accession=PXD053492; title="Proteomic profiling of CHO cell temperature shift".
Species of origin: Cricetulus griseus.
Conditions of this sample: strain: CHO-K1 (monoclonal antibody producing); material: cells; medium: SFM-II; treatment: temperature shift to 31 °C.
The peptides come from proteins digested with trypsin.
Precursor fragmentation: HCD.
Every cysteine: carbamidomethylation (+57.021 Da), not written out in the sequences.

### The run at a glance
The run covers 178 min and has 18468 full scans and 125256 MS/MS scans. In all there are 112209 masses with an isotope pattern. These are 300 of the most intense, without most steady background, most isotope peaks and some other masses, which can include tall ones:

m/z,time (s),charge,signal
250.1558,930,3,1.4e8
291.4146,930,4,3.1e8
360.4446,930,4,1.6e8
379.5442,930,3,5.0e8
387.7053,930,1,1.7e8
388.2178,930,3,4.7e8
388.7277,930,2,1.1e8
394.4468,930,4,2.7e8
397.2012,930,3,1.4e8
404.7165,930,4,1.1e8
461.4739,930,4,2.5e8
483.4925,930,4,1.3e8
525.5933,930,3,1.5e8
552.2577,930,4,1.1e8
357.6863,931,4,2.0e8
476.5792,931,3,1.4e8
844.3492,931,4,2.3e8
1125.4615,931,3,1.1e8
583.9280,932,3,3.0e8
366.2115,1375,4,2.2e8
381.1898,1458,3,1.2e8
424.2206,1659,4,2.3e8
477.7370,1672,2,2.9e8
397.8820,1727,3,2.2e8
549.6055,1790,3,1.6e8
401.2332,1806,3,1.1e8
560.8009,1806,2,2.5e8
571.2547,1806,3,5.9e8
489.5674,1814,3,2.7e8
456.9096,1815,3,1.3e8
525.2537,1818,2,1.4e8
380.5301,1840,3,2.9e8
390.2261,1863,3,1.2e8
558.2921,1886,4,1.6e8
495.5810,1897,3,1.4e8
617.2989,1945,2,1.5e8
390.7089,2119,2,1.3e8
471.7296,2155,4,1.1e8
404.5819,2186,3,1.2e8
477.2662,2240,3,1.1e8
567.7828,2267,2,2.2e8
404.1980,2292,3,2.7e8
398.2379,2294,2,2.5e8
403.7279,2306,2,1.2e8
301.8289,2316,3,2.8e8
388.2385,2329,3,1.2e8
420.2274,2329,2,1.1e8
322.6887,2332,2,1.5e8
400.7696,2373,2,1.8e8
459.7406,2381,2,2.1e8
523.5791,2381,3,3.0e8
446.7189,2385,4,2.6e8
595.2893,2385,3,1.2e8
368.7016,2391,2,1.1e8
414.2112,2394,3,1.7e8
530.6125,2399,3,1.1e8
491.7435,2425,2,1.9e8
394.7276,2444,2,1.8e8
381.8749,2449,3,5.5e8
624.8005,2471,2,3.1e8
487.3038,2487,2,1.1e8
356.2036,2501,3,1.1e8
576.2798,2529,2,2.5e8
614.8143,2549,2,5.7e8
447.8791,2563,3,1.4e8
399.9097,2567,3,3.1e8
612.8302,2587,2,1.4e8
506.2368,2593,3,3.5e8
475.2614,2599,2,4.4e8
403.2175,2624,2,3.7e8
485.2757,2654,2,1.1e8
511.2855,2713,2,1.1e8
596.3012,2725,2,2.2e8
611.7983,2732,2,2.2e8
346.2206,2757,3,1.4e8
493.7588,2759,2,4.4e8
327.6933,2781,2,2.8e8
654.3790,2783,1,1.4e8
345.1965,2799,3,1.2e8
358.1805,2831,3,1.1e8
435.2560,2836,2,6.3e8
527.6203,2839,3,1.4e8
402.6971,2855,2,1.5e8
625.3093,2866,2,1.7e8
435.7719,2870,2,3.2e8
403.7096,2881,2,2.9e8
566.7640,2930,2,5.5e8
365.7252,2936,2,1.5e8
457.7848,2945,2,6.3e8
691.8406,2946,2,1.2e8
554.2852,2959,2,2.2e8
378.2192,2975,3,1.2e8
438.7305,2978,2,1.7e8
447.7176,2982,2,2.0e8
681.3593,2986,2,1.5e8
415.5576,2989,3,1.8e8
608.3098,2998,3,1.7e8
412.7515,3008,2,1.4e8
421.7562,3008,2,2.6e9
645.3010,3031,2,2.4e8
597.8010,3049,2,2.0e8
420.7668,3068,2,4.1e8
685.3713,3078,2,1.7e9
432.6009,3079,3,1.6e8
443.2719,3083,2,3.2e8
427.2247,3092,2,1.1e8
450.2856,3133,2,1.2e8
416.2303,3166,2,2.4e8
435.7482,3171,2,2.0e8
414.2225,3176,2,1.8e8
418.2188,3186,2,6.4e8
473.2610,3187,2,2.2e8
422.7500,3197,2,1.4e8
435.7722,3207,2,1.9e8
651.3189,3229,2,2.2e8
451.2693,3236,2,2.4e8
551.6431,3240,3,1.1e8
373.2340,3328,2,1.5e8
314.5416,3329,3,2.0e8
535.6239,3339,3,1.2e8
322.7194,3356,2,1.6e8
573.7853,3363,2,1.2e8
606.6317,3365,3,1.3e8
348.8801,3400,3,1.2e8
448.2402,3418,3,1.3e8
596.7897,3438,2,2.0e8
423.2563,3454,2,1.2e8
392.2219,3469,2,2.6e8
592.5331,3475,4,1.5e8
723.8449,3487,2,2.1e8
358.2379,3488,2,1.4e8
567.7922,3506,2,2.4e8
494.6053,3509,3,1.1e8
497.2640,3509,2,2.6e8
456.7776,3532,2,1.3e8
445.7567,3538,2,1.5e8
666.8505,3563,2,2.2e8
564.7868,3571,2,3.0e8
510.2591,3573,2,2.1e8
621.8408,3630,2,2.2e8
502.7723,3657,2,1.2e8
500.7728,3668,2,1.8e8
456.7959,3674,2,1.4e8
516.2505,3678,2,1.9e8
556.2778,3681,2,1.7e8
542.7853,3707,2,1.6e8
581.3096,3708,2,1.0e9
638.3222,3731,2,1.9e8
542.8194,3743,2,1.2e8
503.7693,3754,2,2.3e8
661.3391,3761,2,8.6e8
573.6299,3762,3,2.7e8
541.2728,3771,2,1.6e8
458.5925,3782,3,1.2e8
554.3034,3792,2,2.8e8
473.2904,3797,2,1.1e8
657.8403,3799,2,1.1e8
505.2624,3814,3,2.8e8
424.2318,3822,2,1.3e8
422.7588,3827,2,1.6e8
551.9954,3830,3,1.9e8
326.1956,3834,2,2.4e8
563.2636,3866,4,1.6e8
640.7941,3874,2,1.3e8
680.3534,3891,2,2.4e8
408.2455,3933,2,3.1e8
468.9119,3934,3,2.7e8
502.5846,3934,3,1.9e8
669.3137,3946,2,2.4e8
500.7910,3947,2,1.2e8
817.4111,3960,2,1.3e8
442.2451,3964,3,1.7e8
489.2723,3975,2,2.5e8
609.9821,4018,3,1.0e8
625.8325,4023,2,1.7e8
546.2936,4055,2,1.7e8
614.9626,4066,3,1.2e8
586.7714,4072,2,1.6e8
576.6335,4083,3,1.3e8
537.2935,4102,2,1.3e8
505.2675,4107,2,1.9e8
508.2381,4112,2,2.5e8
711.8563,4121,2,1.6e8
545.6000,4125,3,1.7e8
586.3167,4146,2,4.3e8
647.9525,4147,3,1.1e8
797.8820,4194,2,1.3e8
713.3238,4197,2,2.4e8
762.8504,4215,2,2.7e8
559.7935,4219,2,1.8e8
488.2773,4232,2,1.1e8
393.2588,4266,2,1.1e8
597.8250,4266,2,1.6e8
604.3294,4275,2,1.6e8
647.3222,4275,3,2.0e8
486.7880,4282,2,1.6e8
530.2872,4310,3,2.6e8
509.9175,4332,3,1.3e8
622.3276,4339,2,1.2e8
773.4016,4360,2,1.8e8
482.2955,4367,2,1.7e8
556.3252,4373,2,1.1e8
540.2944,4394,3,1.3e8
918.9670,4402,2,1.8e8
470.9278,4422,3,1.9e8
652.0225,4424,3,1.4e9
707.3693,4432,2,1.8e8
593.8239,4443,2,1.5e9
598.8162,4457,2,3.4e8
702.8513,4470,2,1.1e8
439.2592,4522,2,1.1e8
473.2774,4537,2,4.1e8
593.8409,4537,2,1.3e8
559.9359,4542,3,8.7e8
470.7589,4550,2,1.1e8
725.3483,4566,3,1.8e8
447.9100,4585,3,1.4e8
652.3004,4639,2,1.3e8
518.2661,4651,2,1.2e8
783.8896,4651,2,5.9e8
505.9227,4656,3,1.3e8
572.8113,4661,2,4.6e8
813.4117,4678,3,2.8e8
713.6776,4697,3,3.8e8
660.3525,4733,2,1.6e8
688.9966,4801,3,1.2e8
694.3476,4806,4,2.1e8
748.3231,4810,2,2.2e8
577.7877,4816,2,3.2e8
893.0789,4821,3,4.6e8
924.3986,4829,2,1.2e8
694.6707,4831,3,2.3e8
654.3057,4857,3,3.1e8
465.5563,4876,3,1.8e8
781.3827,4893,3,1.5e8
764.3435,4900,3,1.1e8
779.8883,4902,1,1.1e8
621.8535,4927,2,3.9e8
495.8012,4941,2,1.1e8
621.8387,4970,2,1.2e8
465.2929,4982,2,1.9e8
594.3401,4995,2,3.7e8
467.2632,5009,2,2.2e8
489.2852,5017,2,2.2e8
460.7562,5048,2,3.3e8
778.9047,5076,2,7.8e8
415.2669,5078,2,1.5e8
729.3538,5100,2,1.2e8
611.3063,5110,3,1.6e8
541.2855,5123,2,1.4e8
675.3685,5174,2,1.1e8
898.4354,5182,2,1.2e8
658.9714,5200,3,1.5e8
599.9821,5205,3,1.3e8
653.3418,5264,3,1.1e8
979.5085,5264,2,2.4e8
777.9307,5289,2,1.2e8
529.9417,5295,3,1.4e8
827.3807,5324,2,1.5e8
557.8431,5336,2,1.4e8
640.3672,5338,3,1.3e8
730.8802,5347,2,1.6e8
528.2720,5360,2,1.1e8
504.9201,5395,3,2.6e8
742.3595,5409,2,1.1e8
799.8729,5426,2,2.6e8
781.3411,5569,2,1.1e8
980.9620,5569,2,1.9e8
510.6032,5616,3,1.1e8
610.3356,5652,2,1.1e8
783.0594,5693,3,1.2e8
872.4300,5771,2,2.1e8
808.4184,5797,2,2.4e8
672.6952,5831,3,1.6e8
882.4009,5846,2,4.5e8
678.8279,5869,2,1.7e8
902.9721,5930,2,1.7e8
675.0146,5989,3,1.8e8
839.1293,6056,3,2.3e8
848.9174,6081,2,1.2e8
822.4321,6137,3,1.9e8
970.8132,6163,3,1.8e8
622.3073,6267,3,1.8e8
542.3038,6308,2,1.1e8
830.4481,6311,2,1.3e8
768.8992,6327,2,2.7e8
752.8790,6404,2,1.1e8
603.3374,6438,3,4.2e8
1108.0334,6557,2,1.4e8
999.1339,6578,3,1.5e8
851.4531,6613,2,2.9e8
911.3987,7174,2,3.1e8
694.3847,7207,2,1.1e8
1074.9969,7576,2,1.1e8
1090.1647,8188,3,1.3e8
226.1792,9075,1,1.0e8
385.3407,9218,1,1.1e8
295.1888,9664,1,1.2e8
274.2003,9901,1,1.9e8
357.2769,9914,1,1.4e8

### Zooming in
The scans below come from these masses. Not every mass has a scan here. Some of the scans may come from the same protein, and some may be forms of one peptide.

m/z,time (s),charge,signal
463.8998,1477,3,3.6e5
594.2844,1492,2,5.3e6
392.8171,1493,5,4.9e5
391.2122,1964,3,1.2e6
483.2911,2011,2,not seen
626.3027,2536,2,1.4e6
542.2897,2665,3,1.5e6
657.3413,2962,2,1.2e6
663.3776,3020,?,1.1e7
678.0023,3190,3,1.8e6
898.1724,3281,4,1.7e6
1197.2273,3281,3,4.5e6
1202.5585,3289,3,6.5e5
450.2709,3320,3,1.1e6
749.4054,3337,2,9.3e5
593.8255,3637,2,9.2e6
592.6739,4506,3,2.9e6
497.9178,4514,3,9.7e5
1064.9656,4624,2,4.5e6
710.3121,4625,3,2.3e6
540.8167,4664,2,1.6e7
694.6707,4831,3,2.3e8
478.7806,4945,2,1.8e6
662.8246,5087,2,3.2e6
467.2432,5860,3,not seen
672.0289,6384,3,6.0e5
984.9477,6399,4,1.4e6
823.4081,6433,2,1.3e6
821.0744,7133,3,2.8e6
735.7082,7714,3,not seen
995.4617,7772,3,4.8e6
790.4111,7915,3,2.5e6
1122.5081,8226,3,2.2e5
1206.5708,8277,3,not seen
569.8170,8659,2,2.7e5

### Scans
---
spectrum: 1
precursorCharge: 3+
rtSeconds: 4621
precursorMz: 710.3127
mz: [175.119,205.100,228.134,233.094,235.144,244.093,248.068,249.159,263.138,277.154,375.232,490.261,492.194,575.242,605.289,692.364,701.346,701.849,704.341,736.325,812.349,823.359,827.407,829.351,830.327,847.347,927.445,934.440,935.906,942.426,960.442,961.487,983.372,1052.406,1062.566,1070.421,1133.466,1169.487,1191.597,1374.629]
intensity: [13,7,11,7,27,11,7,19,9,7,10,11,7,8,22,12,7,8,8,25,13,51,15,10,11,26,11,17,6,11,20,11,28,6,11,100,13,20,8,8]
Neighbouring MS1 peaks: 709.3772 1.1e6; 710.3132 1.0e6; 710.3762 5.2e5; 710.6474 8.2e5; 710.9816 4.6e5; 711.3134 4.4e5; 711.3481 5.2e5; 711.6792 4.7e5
Assignments: y9 1070.421, y7 823.359, b8 847.347, y6 736.325, y5 605.289, b9 960.442, y10 1169.487, y1 175.119, y4 490.261, b9-H2O 942.426, internal NE 244.093, b8-NH3 830.327, y3 375.232, b8-H2O 829.351, b5 575.242, y8²⁺ 492.194, internal SC 248.068, a2 205.100, b2 233.094, y9-H2O 1052.406
Top hit: MTVNESGQLVSCSMDDTVR
Conf.: 99%
Protein: WD repeat-containing protein 1 (Wdr1, A0A9J7EYX9)

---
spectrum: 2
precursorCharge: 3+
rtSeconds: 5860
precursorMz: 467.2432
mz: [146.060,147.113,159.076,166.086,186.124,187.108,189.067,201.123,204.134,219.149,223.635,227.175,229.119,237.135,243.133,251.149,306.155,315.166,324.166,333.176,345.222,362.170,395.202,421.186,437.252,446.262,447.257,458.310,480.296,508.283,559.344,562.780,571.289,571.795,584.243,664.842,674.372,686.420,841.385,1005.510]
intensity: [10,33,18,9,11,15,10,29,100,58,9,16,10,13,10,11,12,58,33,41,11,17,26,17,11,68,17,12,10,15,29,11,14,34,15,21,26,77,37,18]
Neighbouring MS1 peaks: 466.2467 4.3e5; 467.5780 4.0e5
Assignments: y2 204.134, y4 446.262, y3-H2O 315.166, y3 333.176, b7 841.385, y9²⁺ 571.795, y1 147.113, internal SVH 324.166, internal DL-CO 201.123, y5 559.344, y6 674.372, b4 395.202, y11²⁺ 664.842, b2 159.076, internal LL 227.175, b5 508.283, internal HLW(+31.99)D 584.243, y2-NH3 187.108, internal VH 237.135, internal SVH-H2O 306.155, internal HL 251.149, y2-H2O 186.124, internal SVHL 437.252, internal LE 243.133, a5 480.296, internal DL 229.119, y4²⁺ 223.635
Top hit: ASVHLW(+31.99)DLLEGK
Conf.: 90%
Protein: Caprin-1 isoform X2 (Caprin1, A0A9J7JVV4)

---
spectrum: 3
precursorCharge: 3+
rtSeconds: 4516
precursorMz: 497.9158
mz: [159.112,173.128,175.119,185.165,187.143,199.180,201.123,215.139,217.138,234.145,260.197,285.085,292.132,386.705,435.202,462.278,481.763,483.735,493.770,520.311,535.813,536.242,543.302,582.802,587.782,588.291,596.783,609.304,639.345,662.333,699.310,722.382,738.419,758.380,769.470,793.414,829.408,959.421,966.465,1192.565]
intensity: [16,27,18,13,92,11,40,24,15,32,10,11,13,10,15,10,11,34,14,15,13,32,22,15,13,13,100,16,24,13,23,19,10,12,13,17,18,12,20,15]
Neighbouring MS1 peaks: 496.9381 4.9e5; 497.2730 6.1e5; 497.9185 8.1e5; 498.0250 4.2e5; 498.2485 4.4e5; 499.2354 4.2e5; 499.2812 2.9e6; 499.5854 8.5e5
Assignments: y10²⁺ 596.783, b2 201.123, y8²⁺ 483.735, y2 234.145, a2 173.128, y8 966.465, y7 829.408, y10 1192.565, y10-H2O²⁺ 587.782
Top hit: LSVPEHSFDFVSK
Conf.: 85%
Other contenders: DIVHSGLAYTMER (confidence 5%)
More than one peptide fits the precursor and some of the fragments.
Protein: Serine hydrolase-like protein 2 isoform X2 (Serhl2, A0A9J7GLJ4)

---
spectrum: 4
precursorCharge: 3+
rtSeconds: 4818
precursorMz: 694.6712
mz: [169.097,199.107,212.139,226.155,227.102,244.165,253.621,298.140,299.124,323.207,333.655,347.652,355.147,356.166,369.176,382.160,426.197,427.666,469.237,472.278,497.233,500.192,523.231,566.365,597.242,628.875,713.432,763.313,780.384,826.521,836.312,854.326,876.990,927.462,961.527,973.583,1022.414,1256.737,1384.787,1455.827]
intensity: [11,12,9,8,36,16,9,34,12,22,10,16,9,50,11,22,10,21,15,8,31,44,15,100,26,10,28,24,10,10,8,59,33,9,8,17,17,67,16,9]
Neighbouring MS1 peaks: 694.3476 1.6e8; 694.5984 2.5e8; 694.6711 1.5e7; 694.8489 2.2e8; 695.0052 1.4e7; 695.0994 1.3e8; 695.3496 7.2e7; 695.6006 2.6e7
Assignments: none made
Top hit: unidentified

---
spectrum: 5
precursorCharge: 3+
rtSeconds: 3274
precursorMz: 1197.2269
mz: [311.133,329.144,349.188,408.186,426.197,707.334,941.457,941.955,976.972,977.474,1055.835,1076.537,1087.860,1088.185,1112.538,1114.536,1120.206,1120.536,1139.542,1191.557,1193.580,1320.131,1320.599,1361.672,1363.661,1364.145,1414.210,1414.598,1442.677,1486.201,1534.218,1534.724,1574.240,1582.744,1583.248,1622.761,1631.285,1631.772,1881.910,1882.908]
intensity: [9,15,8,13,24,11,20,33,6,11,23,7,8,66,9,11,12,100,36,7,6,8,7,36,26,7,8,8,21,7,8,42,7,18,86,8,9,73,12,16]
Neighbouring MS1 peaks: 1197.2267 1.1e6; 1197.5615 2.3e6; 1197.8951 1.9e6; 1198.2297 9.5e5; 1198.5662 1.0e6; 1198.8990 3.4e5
Assignments: y14 1361.672, y19²⁺ isotope 941.955, b5 426.197, y19²⁺ 941.457, y35²⁺ 1582.744, y19 isotope 1882.908, b4 329.144, b5-H2O 408.186, y37³⁺ 1120.206, y19 1881.910, y20²⁺ isotope 977.474, b8 707.334, b4-H2O 311.133, y36²⁺ 1631.285, y34²⁺ 1534.218, y36-NH3²⁺ 1622.761, y3 349.188, prec-NH3³⁺ 1191.557, y35-NH3²⁺ 1574.240, y20²⁺ 976.972, y12 1193.580
Top hit: SSGPPPPSGTSGSEAAAGAAAPASQHPATGTGAVQTEAMK
Conf.: 90%
Protein: Caprin-1 isoform X2 (Caprin1, A0A9J7JVV4)

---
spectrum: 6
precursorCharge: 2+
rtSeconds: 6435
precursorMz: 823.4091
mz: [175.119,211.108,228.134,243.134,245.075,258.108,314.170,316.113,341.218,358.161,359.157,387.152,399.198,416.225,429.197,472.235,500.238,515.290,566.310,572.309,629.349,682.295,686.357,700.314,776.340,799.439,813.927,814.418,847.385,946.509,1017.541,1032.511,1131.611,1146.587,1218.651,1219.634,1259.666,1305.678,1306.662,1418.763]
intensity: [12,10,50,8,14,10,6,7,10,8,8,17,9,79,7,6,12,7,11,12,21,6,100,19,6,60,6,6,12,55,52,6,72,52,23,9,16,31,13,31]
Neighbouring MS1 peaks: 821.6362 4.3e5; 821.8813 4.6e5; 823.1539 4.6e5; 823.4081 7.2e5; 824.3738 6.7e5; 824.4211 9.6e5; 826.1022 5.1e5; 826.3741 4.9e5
Assignments: y8 686.357, y4 416.225, y9 799.439, y10 946.509, y11 1017.541, y12 1146.587, b7 700.314, b4 387.152, y13 1259.666, internal DE 245.075, b8 847.385, y1 175.119, y6 572.309, b5 500.238, b3 258.108, y4-NH3 399.198, internal EL 243.134, internal DEL 358.161, a4 359.157, internal ADE 316.113, internal ADEL 429.197, y5 515.290, internal LEA 314.170, prec-H2O²⁺ 814.418, b7-H2O 682.295
Top hit: AADELEAFLGGGVPGSR
Conf.: 99%
Protein: Rab-like protein 6 (Rabl6, A0A9J7JMD0)
Further peaks fit a co-eluting peptide: VQLSSPGQLFTALER, charge 2, m/z 823.45; its peaks: b2 228.134, b3 341.218, y10 1131.611, y11 1218.651, y12 1305.678, y13 1418.763

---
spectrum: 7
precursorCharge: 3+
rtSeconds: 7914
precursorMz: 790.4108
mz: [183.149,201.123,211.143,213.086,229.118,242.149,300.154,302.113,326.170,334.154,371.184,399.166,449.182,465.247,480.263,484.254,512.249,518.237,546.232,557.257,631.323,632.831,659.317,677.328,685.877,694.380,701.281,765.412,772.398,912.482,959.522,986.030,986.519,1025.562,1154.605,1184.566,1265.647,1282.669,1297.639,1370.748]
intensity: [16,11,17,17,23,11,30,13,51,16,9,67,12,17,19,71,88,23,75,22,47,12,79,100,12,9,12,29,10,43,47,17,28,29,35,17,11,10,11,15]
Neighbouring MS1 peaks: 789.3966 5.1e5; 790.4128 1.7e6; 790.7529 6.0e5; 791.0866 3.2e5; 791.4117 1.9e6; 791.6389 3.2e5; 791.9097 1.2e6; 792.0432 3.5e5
Assignments: y8 959.522, b10²⁺ 557.257, y8²⁺ 480.263, b11 1184.566, b6²⁺ 334.154, b2 201.123, b12 1297.639
Top hit: LSAEHEDFIAALIPEVILCTK
Conf.: 90%
Protein: RRP12-like protein (I79_003416, G3GZW7)

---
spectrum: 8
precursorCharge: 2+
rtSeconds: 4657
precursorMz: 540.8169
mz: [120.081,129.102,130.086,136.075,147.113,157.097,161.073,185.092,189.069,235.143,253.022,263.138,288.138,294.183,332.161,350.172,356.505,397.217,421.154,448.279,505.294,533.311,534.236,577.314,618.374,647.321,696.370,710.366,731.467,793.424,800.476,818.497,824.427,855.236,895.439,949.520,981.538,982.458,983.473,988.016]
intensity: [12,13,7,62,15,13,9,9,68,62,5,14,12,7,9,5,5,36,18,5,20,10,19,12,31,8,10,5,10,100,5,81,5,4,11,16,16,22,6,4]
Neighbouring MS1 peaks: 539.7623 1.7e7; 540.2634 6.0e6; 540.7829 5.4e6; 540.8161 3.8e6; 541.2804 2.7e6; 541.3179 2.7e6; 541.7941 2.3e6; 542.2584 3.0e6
Assignments: y8 818.497, a2 235.143, Imm-Y 136.075, y6 618.374, y5 505.294, y1 147.113, b2 263.138, y1-H2O 129.102, y7 731.467, b3-H2O 332.161, y1-NH3 130.086, y4 448.279, b3 350.172, y8-H2O 800.476
Top hit: VYSILGSTLK
Conf.: 99%
Protein: WD repeat-containing protein 1 (Wdr1, A0A9J7EYX9)
Further peaks fit a co-eluting peptide: MGVPYCIIK, charge 2, m/z 540.78; its peaks: b2 189.069, b3 288.138, y4 533.311, y5 696.370, y6 793.424, y8 949.520

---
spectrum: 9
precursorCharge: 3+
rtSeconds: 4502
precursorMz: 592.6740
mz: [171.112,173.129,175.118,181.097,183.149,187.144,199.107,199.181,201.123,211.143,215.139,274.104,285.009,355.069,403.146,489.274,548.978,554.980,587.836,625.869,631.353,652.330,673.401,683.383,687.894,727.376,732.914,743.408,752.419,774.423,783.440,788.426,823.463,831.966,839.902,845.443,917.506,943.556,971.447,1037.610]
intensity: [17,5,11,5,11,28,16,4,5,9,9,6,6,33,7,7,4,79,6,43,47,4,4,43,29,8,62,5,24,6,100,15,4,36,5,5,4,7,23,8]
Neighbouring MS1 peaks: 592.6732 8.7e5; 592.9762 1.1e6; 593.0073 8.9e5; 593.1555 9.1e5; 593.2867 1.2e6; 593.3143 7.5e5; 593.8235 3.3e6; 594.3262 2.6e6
Assignments: y16²⁺ 783.440, y17³⁺ 554.980, y15²⁺ 732.914, y14²⁺ 683.383, y13²⁺ 625.869, y17²⁺ 831.966, internal GL 171.112, internal PT 199.107, a2 183.149, y1 175.118, b2 211.143, y11 1037.610, y5 489.274, b12²⁺ 587.836, internal PT-H2O 181.097, b16-NH3²⁺ 743.408, internal TV 201.123, internal TV-CO 173.129, y7 673.401, y17-NH3²⁺ 823.463
Top hit: IPTVDGRPPGLALGTGVR
Conf.: 99%
Protein: Uncharacterized protein KIAA1522 homolog isoform X2 (Kiaa1522, A0A9J7FCF9)

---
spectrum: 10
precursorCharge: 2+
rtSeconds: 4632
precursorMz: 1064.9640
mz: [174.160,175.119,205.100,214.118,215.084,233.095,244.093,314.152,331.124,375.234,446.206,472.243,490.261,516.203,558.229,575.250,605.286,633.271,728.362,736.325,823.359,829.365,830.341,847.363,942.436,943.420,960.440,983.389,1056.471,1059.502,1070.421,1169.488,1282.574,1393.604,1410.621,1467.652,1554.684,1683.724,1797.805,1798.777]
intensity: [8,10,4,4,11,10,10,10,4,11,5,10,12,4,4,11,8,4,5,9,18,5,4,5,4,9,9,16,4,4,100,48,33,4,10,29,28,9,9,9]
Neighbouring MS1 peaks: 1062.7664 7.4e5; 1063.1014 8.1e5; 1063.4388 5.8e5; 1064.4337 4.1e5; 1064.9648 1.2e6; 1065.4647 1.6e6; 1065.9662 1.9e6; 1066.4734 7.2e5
Same neutral mass as scan 1, at another charge and at about the same time. The peaks in common include that scan's y1, y3, y4, y5, y6, y7, y9 and y10.
Assignments: y9 1070.421, y10 1169.488, y11 1282.574, y13 1467.652, y14 1554.684, y7 823.359, y8 983.389, y4 490.261, b5 575.250, b2-H2O 215.084, y3 375.234, y1 175.119, b2 233.095, b3-H2O 314.152, internal NE 244.093, y12 1410.621, b9 960.440, y6 736.325, y15 1683.724, b9-NH3 943.420, y5 605.286, b4 446.206, b8 847.363, a2 205.100, b9-H2O 942.436, b10 1059.502, internal NES 331.124, y11-NH3²⁺ 633.271, b13 1393.604, internal VN 214.118
Top hit: MTVNESGQLVSCSMDDTVR
Conf.: 99%
Protein: WD repeat-containing protein 1 (Wdr1, A0A9J7EYX9)

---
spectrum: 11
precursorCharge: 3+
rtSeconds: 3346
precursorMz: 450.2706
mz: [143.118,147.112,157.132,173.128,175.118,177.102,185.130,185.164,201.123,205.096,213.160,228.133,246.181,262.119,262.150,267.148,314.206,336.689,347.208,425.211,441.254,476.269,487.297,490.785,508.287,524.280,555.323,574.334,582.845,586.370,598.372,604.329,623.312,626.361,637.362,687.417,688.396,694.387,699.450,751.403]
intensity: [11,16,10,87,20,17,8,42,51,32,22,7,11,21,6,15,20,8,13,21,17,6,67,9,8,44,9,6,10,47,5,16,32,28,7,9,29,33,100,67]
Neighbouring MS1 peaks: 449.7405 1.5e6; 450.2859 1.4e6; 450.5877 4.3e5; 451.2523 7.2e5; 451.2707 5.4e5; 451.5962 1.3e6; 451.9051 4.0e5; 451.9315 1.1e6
Assignments: y5 626.361, y1 175.118, y8²⁺ 441.254, y11²⁺ 582.845, a2 157.132, y9²⁺ 490.785, b2 185.130, y11-NH3²⁺ 574.334
Top hit: ALALVPGTPTRPR
Conf.: 90%
Protein: Microtubule-associated protein 1A (Map1a, A0A9J7G8Z0)
Further peaks fit a co-eluting peptide: FGGIVYSR, charge 2, m/z 449.74; its peaks: b2 205.096, b3 262.119, y2 262.150, y3 425.211, y4 524.280, y5 637.362, y6 694.387, y7 751.403

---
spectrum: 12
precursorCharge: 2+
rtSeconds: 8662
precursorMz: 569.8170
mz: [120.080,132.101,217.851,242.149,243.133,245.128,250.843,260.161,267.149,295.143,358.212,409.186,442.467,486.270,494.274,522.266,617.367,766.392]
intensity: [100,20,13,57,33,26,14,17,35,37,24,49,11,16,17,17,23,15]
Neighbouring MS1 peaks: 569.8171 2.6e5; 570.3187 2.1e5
Assignments: Imm-F 120.080, y2-H2O 242.149, b3 409.186, b2 295.143, a2 267.149, y2-NH3 243.133, internal PF 245.128, internal IPF 358.212, y5 617.367, y1 132.101, y2 260.161, b4 522.266, a4 494.274, internal PFLQ 486.270, b6 766.392
Top hit: FFNIPFLQL
Conf.: 99%
Protein: Rab-like protein 6 (Rabl6, A0A9J7JMD0)

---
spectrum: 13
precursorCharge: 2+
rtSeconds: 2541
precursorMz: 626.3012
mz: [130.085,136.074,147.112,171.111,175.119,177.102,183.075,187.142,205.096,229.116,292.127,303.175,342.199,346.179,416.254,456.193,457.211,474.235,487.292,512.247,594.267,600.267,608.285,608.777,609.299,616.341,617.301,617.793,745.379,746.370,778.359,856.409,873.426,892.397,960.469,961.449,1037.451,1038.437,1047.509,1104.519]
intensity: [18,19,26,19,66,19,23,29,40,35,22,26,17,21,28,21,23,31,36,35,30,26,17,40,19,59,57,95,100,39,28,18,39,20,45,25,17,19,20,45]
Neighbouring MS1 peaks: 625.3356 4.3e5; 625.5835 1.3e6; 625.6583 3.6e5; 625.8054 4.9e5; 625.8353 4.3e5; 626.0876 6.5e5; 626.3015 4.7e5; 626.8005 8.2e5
Assignments: y6 745.379, prec-NH3²⁺ 617.793, y1 175.119, y5 616.341, prec-H2O²⁺ 617.301, y10 1104.519, y8 960.469, b2 205.096, y7 873.426, y4 487.292, y3 416.254, y2 303.175, b3 292.127, y9 1047.509, a2 177.102, y7-NH3 856.409
Top hit: FGSSQEEALQR
Conf.: 99%
Protein: RRP12-like protein (I79_003416, G3GZW7)

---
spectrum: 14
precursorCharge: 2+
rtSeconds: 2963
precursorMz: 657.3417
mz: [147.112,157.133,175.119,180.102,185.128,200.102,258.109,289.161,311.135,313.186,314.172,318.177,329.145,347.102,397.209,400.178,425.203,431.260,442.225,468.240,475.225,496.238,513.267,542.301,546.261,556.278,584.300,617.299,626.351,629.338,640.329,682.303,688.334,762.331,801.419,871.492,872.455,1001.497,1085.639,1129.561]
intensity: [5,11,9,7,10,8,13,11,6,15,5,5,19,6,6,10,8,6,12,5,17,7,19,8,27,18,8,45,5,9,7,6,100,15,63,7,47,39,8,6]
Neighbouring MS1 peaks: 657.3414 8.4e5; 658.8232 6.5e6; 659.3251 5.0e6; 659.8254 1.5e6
Assignments: y8 688.334, y9 801.419, y10 872.455, y7 617.299, y11 1001.497, y6 546.261, b5 513.267, internal AQE 329.145, y12-H2O²⁺ 556.278, y5 475.225, b3 313.186, internal QE 258.109, b4 442.225, y3 289.161, a2 157.133, b2 185.128, y1 175.119, internal AQ 200.102, b4-NH3 425.203, b5-NH3 496.238, internal AQE-H2O 311.135, y12 1129.561, internal EAI 314.172, b6 626.351
Top hit: LAQEAIAAAGEGGR
Conf.: 99%
Protein: EEF1A lysine methyltransferase 1 (EEF1AKMT1, A0A061IKY0)

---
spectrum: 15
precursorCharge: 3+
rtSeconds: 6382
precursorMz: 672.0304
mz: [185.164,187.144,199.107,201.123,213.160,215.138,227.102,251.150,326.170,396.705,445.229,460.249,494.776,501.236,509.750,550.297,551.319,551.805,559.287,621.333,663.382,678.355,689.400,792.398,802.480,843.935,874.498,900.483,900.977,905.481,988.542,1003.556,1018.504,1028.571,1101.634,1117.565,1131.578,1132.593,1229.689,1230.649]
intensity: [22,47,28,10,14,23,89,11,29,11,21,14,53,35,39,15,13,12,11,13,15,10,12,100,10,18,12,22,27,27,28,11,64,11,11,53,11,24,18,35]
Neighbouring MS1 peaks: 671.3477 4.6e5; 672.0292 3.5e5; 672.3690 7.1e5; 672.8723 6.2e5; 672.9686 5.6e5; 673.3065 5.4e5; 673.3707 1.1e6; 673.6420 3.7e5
Assignments: a2 187.144, y16²⁺ isotope 900.977, b2 215.138, y16²⁺ 900.483, y15²⁺ 843.935, b10²⁺ 550.297, y4 460.249, y9 1028.571
Top hit: TLLADDTQKLDNLLGEVR
Conf.: 90%
Protein: Actin cross-linking family 7 (Macf1, A0A9J7GP70)

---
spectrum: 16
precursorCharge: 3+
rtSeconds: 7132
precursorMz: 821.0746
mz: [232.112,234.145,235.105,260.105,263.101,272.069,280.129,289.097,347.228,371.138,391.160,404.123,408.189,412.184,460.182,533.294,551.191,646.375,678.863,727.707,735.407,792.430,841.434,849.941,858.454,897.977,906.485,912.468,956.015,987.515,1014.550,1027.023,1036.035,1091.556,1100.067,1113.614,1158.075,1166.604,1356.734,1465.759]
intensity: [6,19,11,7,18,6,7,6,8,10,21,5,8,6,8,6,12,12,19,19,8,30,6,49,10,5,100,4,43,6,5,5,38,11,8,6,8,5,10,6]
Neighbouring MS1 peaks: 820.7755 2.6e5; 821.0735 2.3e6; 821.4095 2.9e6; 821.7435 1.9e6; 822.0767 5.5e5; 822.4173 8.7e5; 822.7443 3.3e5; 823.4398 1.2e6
Assignments: y16²⁺ 906.485, y15²⁺ 849.941, y17²⁺ 956.015, y18²⁺ 1036.035, y14²⁺ 792.430, b3 391.160, y2 234.145, y12²⁺ 678.863, b2 263.101, y6 646.375, b4 551.191, a2 235.105, y19-NH3²⁺ 1091.556, y8 858.454, y12 1356.734, y3 347.228, y13²⁺ 735.407, y19²⁺ 1100.067, internal CV 260.105, y8-NH3 841.434, internal QC 289.097, internal CV-CO 232.112, y10 1113.614, y5 533.294, y16-NH3²⁺ 897.977, y9 1014.550, internal DQC 404.123, y18-H2O²⁺ 1027.023
Top hit: FDQCVLDNLGWVRPDLGELSK
Conf.: 99%
Protein: NADH dehydrogenase [ubiquinone] 1 alpha subcomplex subunit 8 (Ndufa8, G3IBT8)

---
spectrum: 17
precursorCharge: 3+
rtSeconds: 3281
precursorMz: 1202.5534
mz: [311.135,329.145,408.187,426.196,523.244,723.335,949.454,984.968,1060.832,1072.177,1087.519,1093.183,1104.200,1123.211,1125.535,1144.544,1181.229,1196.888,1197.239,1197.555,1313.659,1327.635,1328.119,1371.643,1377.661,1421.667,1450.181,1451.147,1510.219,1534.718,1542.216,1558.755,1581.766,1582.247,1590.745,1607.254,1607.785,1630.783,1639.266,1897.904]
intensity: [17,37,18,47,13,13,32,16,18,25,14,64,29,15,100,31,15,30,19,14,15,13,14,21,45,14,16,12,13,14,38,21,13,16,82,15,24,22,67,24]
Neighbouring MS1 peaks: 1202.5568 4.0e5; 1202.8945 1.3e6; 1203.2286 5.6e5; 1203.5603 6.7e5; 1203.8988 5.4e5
Against scan 5, the neutral mass is about 15.98 Da heavier. Recurring here: scan 5's b4 and b5. Moved by the same mass, divided by the ion's charge: scan 5's y14 to 1377.661, y19 to 1897.904, y19²⁺ to 949.454, y20²⁺ to 984.968, y34²⁺ to 1542.216.
Assignments: y37³⁺ 1125.535, y35²⁺ 1590.745, y36²⁺ 1639.266, b5 426.196, y14 1377.661, y34²⁺ 1542.216, b4 329.145, y19²⁺ 949.454, y38³⁺ 1144.544, prec-NH3³⁺ 1196.888, y19 1897.904, b5-H2O 408.187, b4-H2O 311.135, y20²⁺ 984.968, y32²⁺ 1450.181, y35-NH3²⁺ 1582.247, prec-CH4SO³⁺ 1181.229, y14-CH4SO 1313.659, y31²⁺ 1421.667, b6 523.244, y6 723.335, y29²⁺ 1327.635, y34-CH4SO²⁺ 1510.219
Top hit: SSGPPPPSGTSGSEAAAGAAAPASQHPATGTGAVQTEAM(+15.99)K
Conf.: 90%
Protein: Caprin-1 isoform X2 (Caprin1, A0A9J7JVV4)

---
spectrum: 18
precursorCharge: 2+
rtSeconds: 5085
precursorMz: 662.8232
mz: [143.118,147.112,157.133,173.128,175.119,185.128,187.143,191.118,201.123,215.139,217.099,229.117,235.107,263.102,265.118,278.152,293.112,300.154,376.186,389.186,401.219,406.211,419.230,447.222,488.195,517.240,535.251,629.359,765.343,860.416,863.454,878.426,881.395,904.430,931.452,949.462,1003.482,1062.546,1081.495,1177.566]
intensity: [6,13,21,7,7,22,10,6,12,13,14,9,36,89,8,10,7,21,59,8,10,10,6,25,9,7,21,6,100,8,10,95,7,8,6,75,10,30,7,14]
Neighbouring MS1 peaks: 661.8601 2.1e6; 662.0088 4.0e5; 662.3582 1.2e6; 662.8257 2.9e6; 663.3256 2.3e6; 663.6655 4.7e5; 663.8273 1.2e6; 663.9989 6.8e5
Assignments: y6 765.343, y7 878.426, b2 263.102, y8 949.462, b3 376.186, a2 235.107, y9 1062.546, b4 447.222, internal LA 185.128, internal LA-CO 157.133, y4 535.251, internal DLA 300.154, y10 1177.566, y1 147.112, internal LT 215.139, internal DL-CO 201.123, y3 406.211, y2 278.152, internal LT-CO 187.143, internal TEEQ 488.195, internal DL 229.117, y3-NH3 389.186, y7-H2O 860.416, y4-H2O 517.240, y8-H2O 931.452, a4 419.230
Top hit: FDLALTEEQMK
Conf.: 99%
Protein: Large ribosomal subunit protein bL19m (Mrpl19, G3H0P3)

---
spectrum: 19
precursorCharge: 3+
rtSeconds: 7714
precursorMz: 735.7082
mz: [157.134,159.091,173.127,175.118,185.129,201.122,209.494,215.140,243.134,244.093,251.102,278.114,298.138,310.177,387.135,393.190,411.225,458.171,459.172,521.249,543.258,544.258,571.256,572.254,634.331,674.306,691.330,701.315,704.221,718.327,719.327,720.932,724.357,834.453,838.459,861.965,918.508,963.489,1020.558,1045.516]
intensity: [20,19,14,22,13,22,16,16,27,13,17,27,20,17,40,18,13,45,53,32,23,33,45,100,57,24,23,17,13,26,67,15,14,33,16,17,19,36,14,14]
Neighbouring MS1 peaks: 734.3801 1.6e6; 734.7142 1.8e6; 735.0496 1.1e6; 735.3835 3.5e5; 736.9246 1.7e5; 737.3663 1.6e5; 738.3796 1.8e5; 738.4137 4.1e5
Assignments: y5 634.331, y8 963.489, y7 834.453, y4 521.249, y1 175.118, a2 157.134, y3 393.190, b2 185.129
Top hit: AIAQSQSVQESLESLLQSMR
Conf.: 90%
Protein: Actin cross-linking family 7 (Macf1, A0A9J7GP70)

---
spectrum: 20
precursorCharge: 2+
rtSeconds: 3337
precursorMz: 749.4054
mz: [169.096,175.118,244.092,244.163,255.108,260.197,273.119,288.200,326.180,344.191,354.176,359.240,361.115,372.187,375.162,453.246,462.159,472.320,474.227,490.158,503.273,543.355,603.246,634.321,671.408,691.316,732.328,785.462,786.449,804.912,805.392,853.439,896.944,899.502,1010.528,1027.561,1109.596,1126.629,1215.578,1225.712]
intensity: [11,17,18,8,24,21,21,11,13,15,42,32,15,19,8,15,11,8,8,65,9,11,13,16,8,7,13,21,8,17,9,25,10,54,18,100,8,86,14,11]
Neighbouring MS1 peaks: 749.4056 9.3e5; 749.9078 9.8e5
Assignments: y9 1027.561, y10 1126.629, y8 899.502, b5-H2O 354.176, y3 359.240, b4-H2O 255.108, b4 273.119, y7 785.462, b5 372.187, y9-NH3 1010.528, y1 175.118, b6-H2O 453.246, a5 344.191, y11 1225.712, y2 288.200, y5 543.355, y6 671.408, y4 472.320, y10-NH3 1109.596
Top hit: GGGTVVQNNQAIALR
Conf.: 99%
Protein: Kinesin-like protein (H671_3g9463, A0A061IA72)

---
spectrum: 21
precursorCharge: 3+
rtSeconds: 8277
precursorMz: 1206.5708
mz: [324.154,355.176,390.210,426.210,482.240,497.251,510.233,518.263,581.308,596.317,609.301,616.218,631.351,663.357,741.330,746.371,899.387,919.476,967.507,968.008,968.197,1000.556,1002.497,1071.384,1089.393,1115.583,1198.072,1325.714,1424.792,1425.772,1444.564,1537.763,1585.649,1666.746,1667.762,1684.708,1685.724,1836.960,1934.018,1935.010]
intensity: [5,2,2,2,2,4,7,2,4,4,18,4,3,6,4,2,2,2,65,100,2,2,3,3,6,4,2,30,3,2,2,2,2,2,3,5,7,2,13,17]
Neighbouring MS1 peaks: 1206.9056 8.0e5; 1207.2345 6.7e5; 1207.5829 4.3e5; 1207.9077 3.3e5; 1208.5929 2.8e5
Assignments: y16²⁺ isotope 968.008, y16²⁺ 967.507, y11 1325.714, internal PPEWV 609.301, y16 isotope 1935.010, y16 1934.018, internal PPEW 510.233, b17 isotope 1685.724, b11 1089.393, y11²⁺ 663.357, b17 1684.708, internal PPE 324.154, internal PWAAAV 596.317, b6 616.218, internal PWAAA 497.251, y9 1115.583, b11-H2O 1071.384, y8 1002.497, y12 1424.792, y5 631.351, y15 1836.960, internal PWA 355.176, internal PWAA 426.210, b16 1585.649, y6 746.371, y3 390.210, y4 518.263
Top hit: DEQDGASADAEPWAAAVPPEWVPIIQQDIQSQR
Conf.: 90%
Protein: Large proline-rich protein BAG6 (Bag6, A0A9J7J2H4)

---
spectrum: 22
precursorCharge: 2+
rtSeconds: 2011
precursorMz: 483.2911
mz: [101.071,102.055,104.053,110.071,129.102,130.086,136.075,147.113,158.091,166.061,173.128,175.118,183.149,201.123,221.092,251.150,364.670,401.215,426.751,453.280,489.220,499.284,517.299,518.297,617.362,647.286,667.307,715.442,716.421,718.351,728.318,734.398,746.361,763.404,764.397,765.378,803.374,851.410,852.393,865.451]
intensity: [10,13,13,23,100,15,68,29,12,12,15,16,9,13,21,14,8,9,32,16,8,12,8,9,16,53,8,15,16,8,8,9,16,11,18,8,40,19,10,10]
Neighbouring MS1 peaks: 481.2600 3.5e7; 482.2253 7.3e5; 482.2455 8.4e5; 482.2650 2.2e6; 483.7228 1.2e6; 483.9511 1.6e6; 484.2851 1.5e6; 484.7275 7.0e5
Assignments: y1-H2O 129.102, y7²⁺ 426.751, y1 147.113, Imm-H 110.071, y1-NH3 130.086, y6 715.442, b2 251.150, Imm-E 102.055, Imm-Q 101.071
Top hit: IHEIQVVK
Conf.: 90%
Protein: Large ribosomal subunit protein bL19m (Mrpl19, G3H0P3)

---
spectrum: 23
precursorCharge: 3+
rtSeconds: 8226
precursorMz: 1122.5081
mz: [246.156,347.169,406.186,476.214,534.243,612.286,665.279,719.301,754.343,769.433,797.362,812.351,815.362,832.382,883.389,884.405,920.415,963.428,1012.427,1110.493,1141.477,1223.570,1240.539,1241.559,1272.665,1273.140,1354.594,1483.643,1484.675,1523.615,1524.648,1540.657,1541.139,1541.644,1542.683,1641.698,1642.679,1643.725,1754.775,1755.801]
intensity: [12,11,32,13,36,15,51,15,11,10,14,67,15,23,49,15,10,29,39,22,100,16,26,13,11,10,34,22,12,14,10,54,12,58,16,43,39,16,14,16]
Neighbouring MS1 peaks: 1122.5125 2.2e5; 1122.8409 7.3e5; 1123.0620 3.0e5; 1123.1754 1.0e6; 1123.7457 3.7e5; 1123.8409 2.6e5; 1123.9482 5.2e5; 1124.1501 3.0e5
Assignments: y9 1141.477, y6 812.351, y13 1540.657, y5 665.279, y7 883.389, y14 1641.698, y8 1012.427, y4 534.243, y11 1354.594, y3 406.186, b8 963.428, y10 1240.539, b7 832.382, b9 1110.493, y12 1483.643, b10 1223.570, b7-NH3 815.362, b6 719.301, y13-NH3 1523.615, y15 1754.775, b4 476.214, y2 246.156, b3 347.169
Top hit: FAQENELMFLETSALTGENVEEAFMQCAR
Conf.: 99%
Protein: Ras-related protein Rab-4 (Rab4a, G3GX26)

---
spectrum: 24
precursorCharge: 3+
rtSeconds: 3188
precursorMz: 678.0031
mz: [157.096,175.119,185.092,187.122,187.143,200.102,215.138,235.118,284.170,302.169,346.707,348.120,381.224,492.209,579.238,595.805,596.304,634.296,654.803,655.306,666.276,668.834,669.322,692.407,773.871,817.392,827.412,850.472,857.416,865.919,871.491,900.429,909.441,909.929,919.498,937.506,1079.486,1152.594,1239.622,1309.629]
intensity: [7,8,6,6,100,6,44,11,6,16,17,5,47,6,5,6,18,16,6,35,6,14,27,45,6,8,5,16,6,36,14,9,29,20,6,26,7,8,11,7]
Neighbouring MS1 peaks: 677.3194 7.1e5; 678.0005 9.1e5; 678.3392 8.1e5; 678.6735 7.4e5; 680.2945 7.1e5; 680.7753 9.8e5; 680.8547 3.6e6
Assignments: a2 187.143, y3 381.224, y6 692.407, b2 215.138, y17²⁺ 865.919, y18²⁺ 909.441, y9 937.506, y6²⁺ 346.707, y8 850.472, b3 302.169, y12 1239.622, internal PH 235.118, y18-H2O²⁺ 900.429, y16²⁺ 817.392, y11 1152.594, internal SP-CO 157.096, y15²⁺ 773.871, internal SP 185.092, internal PSSGY 492.209, y2 284.170, y9-H2O 919.498, internal PSSGYS 579.238
Top hit: TLSPSSGYSSQSGTPTLPHK
Conf.: 99%
Protein: Uncharacterized protein KIAA1522 homolog isoform X2 (Kiaa1522, A0A9J7FCF9)

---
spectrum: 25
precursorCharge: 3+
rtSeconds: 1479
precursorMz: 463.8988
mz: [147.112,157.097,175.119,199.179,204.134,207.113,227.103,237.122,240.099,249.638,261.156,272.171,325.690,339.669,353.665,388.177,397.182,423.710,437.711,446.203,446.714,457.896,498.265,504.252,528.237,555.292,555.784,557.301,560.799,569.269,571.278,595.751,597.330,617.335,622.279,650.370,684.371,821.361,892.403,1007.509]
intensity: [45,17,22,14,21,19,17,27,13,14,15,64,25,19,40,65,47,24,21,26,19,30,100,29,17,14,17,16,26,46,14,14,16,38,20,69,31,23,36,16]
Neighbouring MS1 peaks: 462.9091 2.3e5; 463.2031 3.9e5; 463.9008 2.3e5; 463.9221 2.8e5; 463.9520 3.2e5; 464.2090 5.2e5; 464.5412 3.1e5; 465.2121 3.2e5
Assignments: y4 498.265, b7-H2O²⁺ 388.177, y2 272.171, b7²⁺ 397.182, b5 569.269, b6²⁺ 353.665, y6 684.371, prec-H2O³⁺ 457.896, y1 175.119, b8-H2O²⁺ 437.711, b8²⁺ 446.714, internal PE 227.103, y5 597.330, y4²⁺ 249.638
Top hit: DRAPEHSVPEPR
Conf.: 99%
Protein: Microtubule-associated protein 1A (Map1a, A0A9J7G8Z0)

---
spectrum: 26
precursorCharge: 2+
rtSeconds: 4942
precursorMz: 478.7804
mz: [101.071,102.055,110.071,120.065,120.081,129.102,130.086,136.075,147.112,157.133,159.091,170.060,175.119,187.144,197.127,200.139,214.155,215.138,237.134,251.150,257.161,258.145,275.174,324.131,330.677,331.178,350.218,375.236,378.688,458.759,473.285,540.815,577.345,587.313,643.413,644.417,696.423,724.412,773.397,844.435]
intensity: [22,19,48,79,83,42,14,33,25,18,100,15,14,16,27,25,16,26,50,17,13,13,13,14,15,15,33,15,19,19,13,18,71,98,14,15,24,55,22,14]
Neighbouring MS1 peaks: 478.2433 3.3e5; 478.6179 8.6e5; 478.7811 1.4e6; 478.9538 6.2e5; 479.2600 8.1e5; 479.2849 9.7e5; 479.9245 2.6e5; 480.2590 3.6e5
Assignments: Imm-F 120.081, y1 120.065, b6 577.345, b7 724.412, b2 237.134, Imm-H 110.071, b3 350.218, y2-H2O 215.138, a7 696.423, y1-H2O 102.055
Top hit: VHIVGAFLT
Conf.: 99%
Protein: Cytochrome c oxidase subunit 6C (LOC103161269, A0A8C2LBE9)

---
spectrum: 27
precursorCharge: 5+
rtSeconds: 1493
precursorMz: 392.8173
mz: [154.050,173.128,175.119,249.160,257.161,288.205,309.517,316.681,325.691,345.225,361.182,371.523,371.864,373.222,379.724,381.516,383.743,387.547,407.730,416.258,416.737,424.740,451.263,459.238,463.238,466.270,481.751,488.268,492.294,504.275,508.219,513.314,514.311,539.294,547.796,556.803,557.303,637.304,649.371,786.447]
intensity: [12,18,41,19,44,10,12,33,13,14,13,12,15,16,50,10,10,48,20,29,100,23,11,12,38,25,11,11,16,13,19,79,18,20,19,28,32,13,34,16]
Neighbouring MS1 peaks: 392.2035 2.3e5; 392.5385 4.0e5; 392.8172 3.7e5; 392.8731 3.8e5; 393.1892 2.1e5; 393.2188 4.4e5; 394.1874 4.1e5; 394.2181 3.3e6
Assignments: y5 513.314, y5²⁺ 257.161, y1 175.119, b6 649.371, b6-NH3²⁺ 316.681, b11²⁺ isotope 557.303, y4 416.258, b11²⁺ 556.803, y8²⁺ 424.740, y11²⁺ 539.294, b11-H2O²⁺ 547.796, b7 786.447, y3 345.225, b10-H2O²⁺ 504.275, y6²⁺ 325.691
Top hit: PIRPGQHPAASPTHPAAVR
Conf.: 99%
Protein: Kinesin-like protein (H671_3g9463, A0A061IA72)

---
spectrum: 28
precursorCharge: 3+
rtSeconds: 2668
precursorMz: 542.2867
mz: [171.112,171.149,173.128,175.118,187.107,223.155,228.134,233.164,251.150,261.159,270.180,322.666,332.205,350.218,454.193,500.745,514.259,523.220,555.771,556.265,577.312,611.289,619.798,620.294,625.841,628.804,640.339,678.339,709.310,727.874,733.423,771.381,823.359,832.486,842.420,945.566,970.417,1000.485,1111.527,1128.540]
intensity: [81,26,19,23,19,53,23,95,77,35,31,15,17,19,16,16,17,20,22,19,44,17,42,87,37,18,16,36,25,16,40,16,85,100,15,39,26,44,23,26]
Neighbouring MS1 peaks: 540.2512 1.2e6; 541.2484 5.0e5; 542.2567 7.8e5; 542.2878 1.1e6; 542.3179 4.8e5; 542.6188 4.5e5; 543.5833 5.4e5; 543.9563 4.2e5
Assignments: y11-NH3²⁺ 620.294, b2 171.112, y9 1000.485, y11-H2O²⁺ 619.798, y12²⁺ 678.339, b3 270.180, y10 1128.540, y10-NH3 1111.527, y10-H2O²⁺ 555.771, y10-NH3²⁺ 556.265, y11²⁺ 628.804, y6 771.381, y13²⁺ 727.874, y9²⁺ 500.745, y5 640.339, y7 842.420
Top hit: VAVVQQGTAMHQIDK
Conf.: 99%
Protein: Microtubule-associated protein 1A (Map1a, A0A9J7G8Z0)

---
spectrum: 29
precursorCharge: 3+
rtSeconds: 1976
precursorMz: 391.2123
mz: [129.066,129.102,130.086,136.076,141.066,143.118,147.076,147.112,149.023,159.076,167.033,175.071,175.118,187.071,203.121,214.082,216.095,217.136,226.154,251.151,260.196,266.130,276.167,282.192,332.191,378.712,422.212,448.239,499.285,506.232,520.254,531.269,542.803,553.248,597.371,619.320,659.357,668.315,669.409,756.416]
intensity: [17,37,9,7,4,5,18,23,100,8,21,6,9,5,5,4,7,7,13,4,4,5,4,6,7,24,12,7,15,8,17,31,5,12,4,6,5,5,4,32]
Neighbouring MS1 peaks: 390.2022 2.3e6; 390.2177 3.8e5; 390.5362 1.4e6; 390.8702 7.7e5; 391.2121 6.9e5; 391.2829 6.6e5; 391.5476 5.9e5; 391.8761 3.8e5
Assignments: y6 756.416, y4 531.269, y6²⁺ 378.712, a2 147.076, y9²⁺ 499.285, y1 175.118, b2 175.071, y10²⁺ 542.803, b3-H2O 214.082
Top hit: SSGALPKPQMR
Conf.: 99%
Protein: Cytochrome c oxidase subunit 6C (LOC103161269, A0A8C2LBE9)

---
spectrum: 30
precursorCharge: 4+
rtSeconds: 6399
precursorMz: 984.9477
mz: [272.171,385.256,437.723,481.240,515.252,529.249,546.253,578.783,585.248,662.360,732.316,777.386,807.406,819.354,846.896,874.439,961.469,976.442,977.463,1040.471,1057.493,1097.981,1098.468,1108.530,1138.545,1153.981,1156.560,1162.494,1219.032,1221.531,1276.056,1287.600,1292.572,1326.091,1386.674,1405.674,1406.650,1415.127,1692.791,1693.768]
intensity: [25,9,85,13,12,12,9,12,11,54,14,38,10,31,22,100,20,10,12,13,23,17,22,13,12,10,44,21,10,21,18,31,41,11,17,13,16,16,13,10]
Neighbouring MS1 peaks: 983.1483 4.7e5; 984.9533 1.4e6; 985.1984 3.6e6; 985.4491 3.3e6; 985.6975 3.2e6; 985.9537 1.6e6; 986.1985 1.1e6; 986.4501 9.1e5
Assignments: y8 874.439, y8²⁺ 437.723, y6 662.360, b10 1156.560, y7 777.386, b11 1287.600, y2 272.171, b9 1057.493, y15²⁺ 846.896, y20²⁺ 1162.494, y9 961.469, y22²⁺ 1276.056, y19²⁺ 1097.981, b12 1386.674, b24²⁺ 1415.127, y19³⁺ 732.316, y9²⁺ 481.240, y10 1108.530, y15 1692.791, b10²⁺ 578.783, b10-H2O 1138.545, b9²⁺ 529.249, internal PKDED 585.248, y21²⁺ 1219.032, y20-NH3²⁺ 1153.981, b14²⁺ 807.406, y3 385.256
Top hit: EISELSHNFVMVNLEDEEEPKDEDFSPDGGYIPR
Conf.: 90%
Protein: Thioredoxin domain-containing protein 12 (Txndc12, A0A8C2QLA1)

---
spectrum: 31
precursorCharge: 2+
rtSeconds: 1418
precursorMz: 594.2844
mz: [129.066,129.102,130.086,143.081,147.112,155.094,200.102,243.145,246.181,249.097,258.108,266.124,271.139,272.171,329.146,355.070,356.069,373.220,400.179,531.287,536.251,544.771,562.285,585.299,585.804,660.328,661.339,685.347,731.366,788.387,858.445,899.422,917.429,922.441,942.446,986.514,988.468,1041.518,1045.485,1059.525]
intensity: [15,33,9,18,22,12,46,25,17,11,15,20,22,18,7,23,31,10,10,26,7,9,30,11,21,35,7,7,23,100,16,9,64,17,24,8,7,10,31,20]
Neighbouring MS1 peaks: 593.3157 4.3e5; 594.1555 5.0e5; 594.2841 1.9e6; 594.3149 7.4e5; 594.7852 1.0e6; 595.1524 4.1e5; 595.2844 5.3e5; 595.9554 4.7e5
Assignments: y8 788.387, y9 917.429, b3 200.102, y6 660.328, y11 1045.485, y5 531.287, a4 243.145, y7 731.366, b4 271.139, b2 143.081, y2 272.171, internal GAE 258.108, internal AG 129.066, y3 373.220, b5 400.179, y9-H2O 899.422, internal AGAE 329.146, y10 988.468
Top hit: AAGAEGAESATPR
Conf.: 99%
Protein: Uncharacterized protein KIAA1522 homolog isoform X2 (Kiaa1522, A0A9J7FCF9)
Further peaks fit a co-eluting peptide: KGEQELQEVK, charge 2, m/z 594.31; its peaks: y1 147.112, y2 246.181, b6 685.347, b8 942.446, b9 1041.518, y9 1059.525

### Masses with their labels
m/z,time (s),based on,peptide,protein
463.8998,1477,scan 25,DRAPEHSVPEPR,Map1a
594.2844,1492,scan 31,AAGAEGAESATPR,Uncharacterized protein KIAA1522 homolog isoform X2 (A0A9J7FCF9)
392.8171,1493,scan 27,PIRPGQHPAASPTHPAAVR,Kinesin-like protein (A0A061IA72)
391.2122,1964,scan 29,SSGALPKPQMR,Cytochrome c oxidase subunit 6C (A0A8C2LBE9)
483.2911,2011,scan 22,IHEIQVVK,Mrpl19
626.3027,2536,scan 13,FGSSQEEALQR,RRP12-like protein (G3GZW7)
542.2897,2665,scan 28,VAVVQQGTAMHQIDK,Map1a
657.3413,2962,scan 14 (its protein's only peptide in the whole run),LAQEAIAAAGEGGR,EEF1AKMT1 (rests on one peptide)
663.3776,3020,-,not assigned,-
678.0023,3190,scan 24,TLSPSSGYSSQSGTPTLPHK,Uncharacterized protein KIAA1522 homolog isoform X2 (A0A9J7FCF9)
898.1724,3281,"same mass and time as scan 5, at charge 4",SSGPPPPSGTSGSEAAAGAAAPASQHPATGTGAVQTEAMK,Caprin1
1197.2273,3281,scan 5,SSGPPPPSGTSGSEAAAGAAAPASQHPATGTGAVQTEAMK,Caprin1
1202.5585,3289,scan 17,SSGPPPPSGTSGSEAAAGAAAPASQHPATGTGAVQTEAM(+15.99)K,Caprin1
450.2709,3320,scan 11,ALALVPGTPTRPR,Map1a
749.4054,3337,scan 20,GGGTVVQNNQAIALR,Kinesin-like protein (A0A061IA72)
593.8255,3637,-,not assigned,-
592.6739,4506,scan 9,IPTVDGRPPGLALGTGVR,Uncharacterized protein KIAA1522 homolog isoform X2 (A0A9J7FCF9)
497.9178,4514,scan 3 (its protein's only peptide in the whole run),LSVPEHSFDFVSK,Serhl2 (rests on one peptide)
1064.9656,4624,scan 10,MTVNESGQLVSCSMDDTVR,Wdr1
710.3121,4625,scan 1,MTVNESGQLVSCSMDDTVR,Wdr1
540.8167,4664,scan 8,VYSILGSTLK,Wdr1
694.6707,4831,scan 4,not assigned,-
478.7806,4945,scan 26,VHIVGAFLT,Cytochrome c oxidase subunit 6C (A0A8C2LBE9)
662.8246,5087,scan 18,FDLALTEEQMK,Mrpl19
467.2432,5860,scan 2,ASVHLW(+31.99)DLLEGK,Caprin1
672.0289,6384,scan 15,TLLADDTQKLDNLLGEVR,Macf1
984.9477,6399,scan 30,EISELSHNFVMVNLEDEEEPKDEDFSPDGGYIPR,Txndc12
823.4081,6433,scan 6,AADELEAFLGGGVPGSR,Rabl6
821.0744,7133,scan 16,FDQCVLDNLGWVRPDLGELSK,Ndufa8
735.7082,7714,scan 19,AIAQSQSVQESLESLLQSMR,Macf1
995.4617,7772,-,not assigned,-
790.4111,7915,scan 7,LSAEHEDFIAALIPEVILCTK,RRP12-like protein (G3GZW7)
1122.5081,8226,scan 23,FAQENELMFLETSALTGENVEEAFMQCAR,Rab4a
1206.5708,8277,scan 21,DEQDGASADAEPWAAAVPPEWVPIIQQDIQSQR,Bag6
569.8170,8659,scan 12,FFNIPFLQL,Rabl6

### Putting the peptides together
- Scans 1, 8 and 10: 2 peptides of WD repeat-containing protein 1 (Wdr1, A0A9J7EYX9). These scans cover residues 371-389 and 471-480 of its 606 residues.
- Scans 2, 5 and 17: 2 peptides of Caprin-1 isoform X2 (Caprin1, A0A9J7JVV4). These scans cover residues 14-53 and 208-219 of its 707 residues.
- Scans 6 and 12: 2 peptides of Rab-like protein 6 (Rabl6, A0A9J7JMD0). These scans cover residues 226-234 and 708-724 of its 734 residues.
- Scans 7 and 13: 2 peptides of RRP12-like protein (I79_003416, G3GZW7). These scans cover residues 945-965 and 989-999 of its 1390 residues.
- Scans 9, 24 and 31: 3 peptides of Uncharacterized protein KIAA1522 homolog isoform X2 (Kiaa1522, A0A9J7FCF9). These scans cover residues 47-59, 252-269 and 574-593 of its 1081 residues.
- Scans 11, 25 and 28: 3 peptides of Microtubule-associated protein 1A (Map1a, A0A9J7G8Z0). These scans cover residues 1596-1610, 1717-1728 and 2414-2426 of its 3015 residues.
- Scans 15 and 19: 2 peptides of Actin cross-linking family 7 (Macf1, A0A9J7GP70). These scans cover residues 4070-4089 and 6691-6708 of its 7463 residues.
- Scans 18 and 22: 2 peptides of Large ribosomal subunit protein bL19m (Mrpl19, G3H0P3). These scans cover residues 171-178 and 245-255 of its 292 residues.
- Scans 20 and 27: 2 peptides of Kinesin-like protein (H671_3g9463, A0A061IA72). These scans cover residues 930-963 of its 970 residues.
- Scans 26 and 29: 2 peptides of Cytochrome c oxidase subunit 6C (LOC103161269, A0A8C2LBE9). These scans cover residues 2-12 and 21-29 of its 75 residues.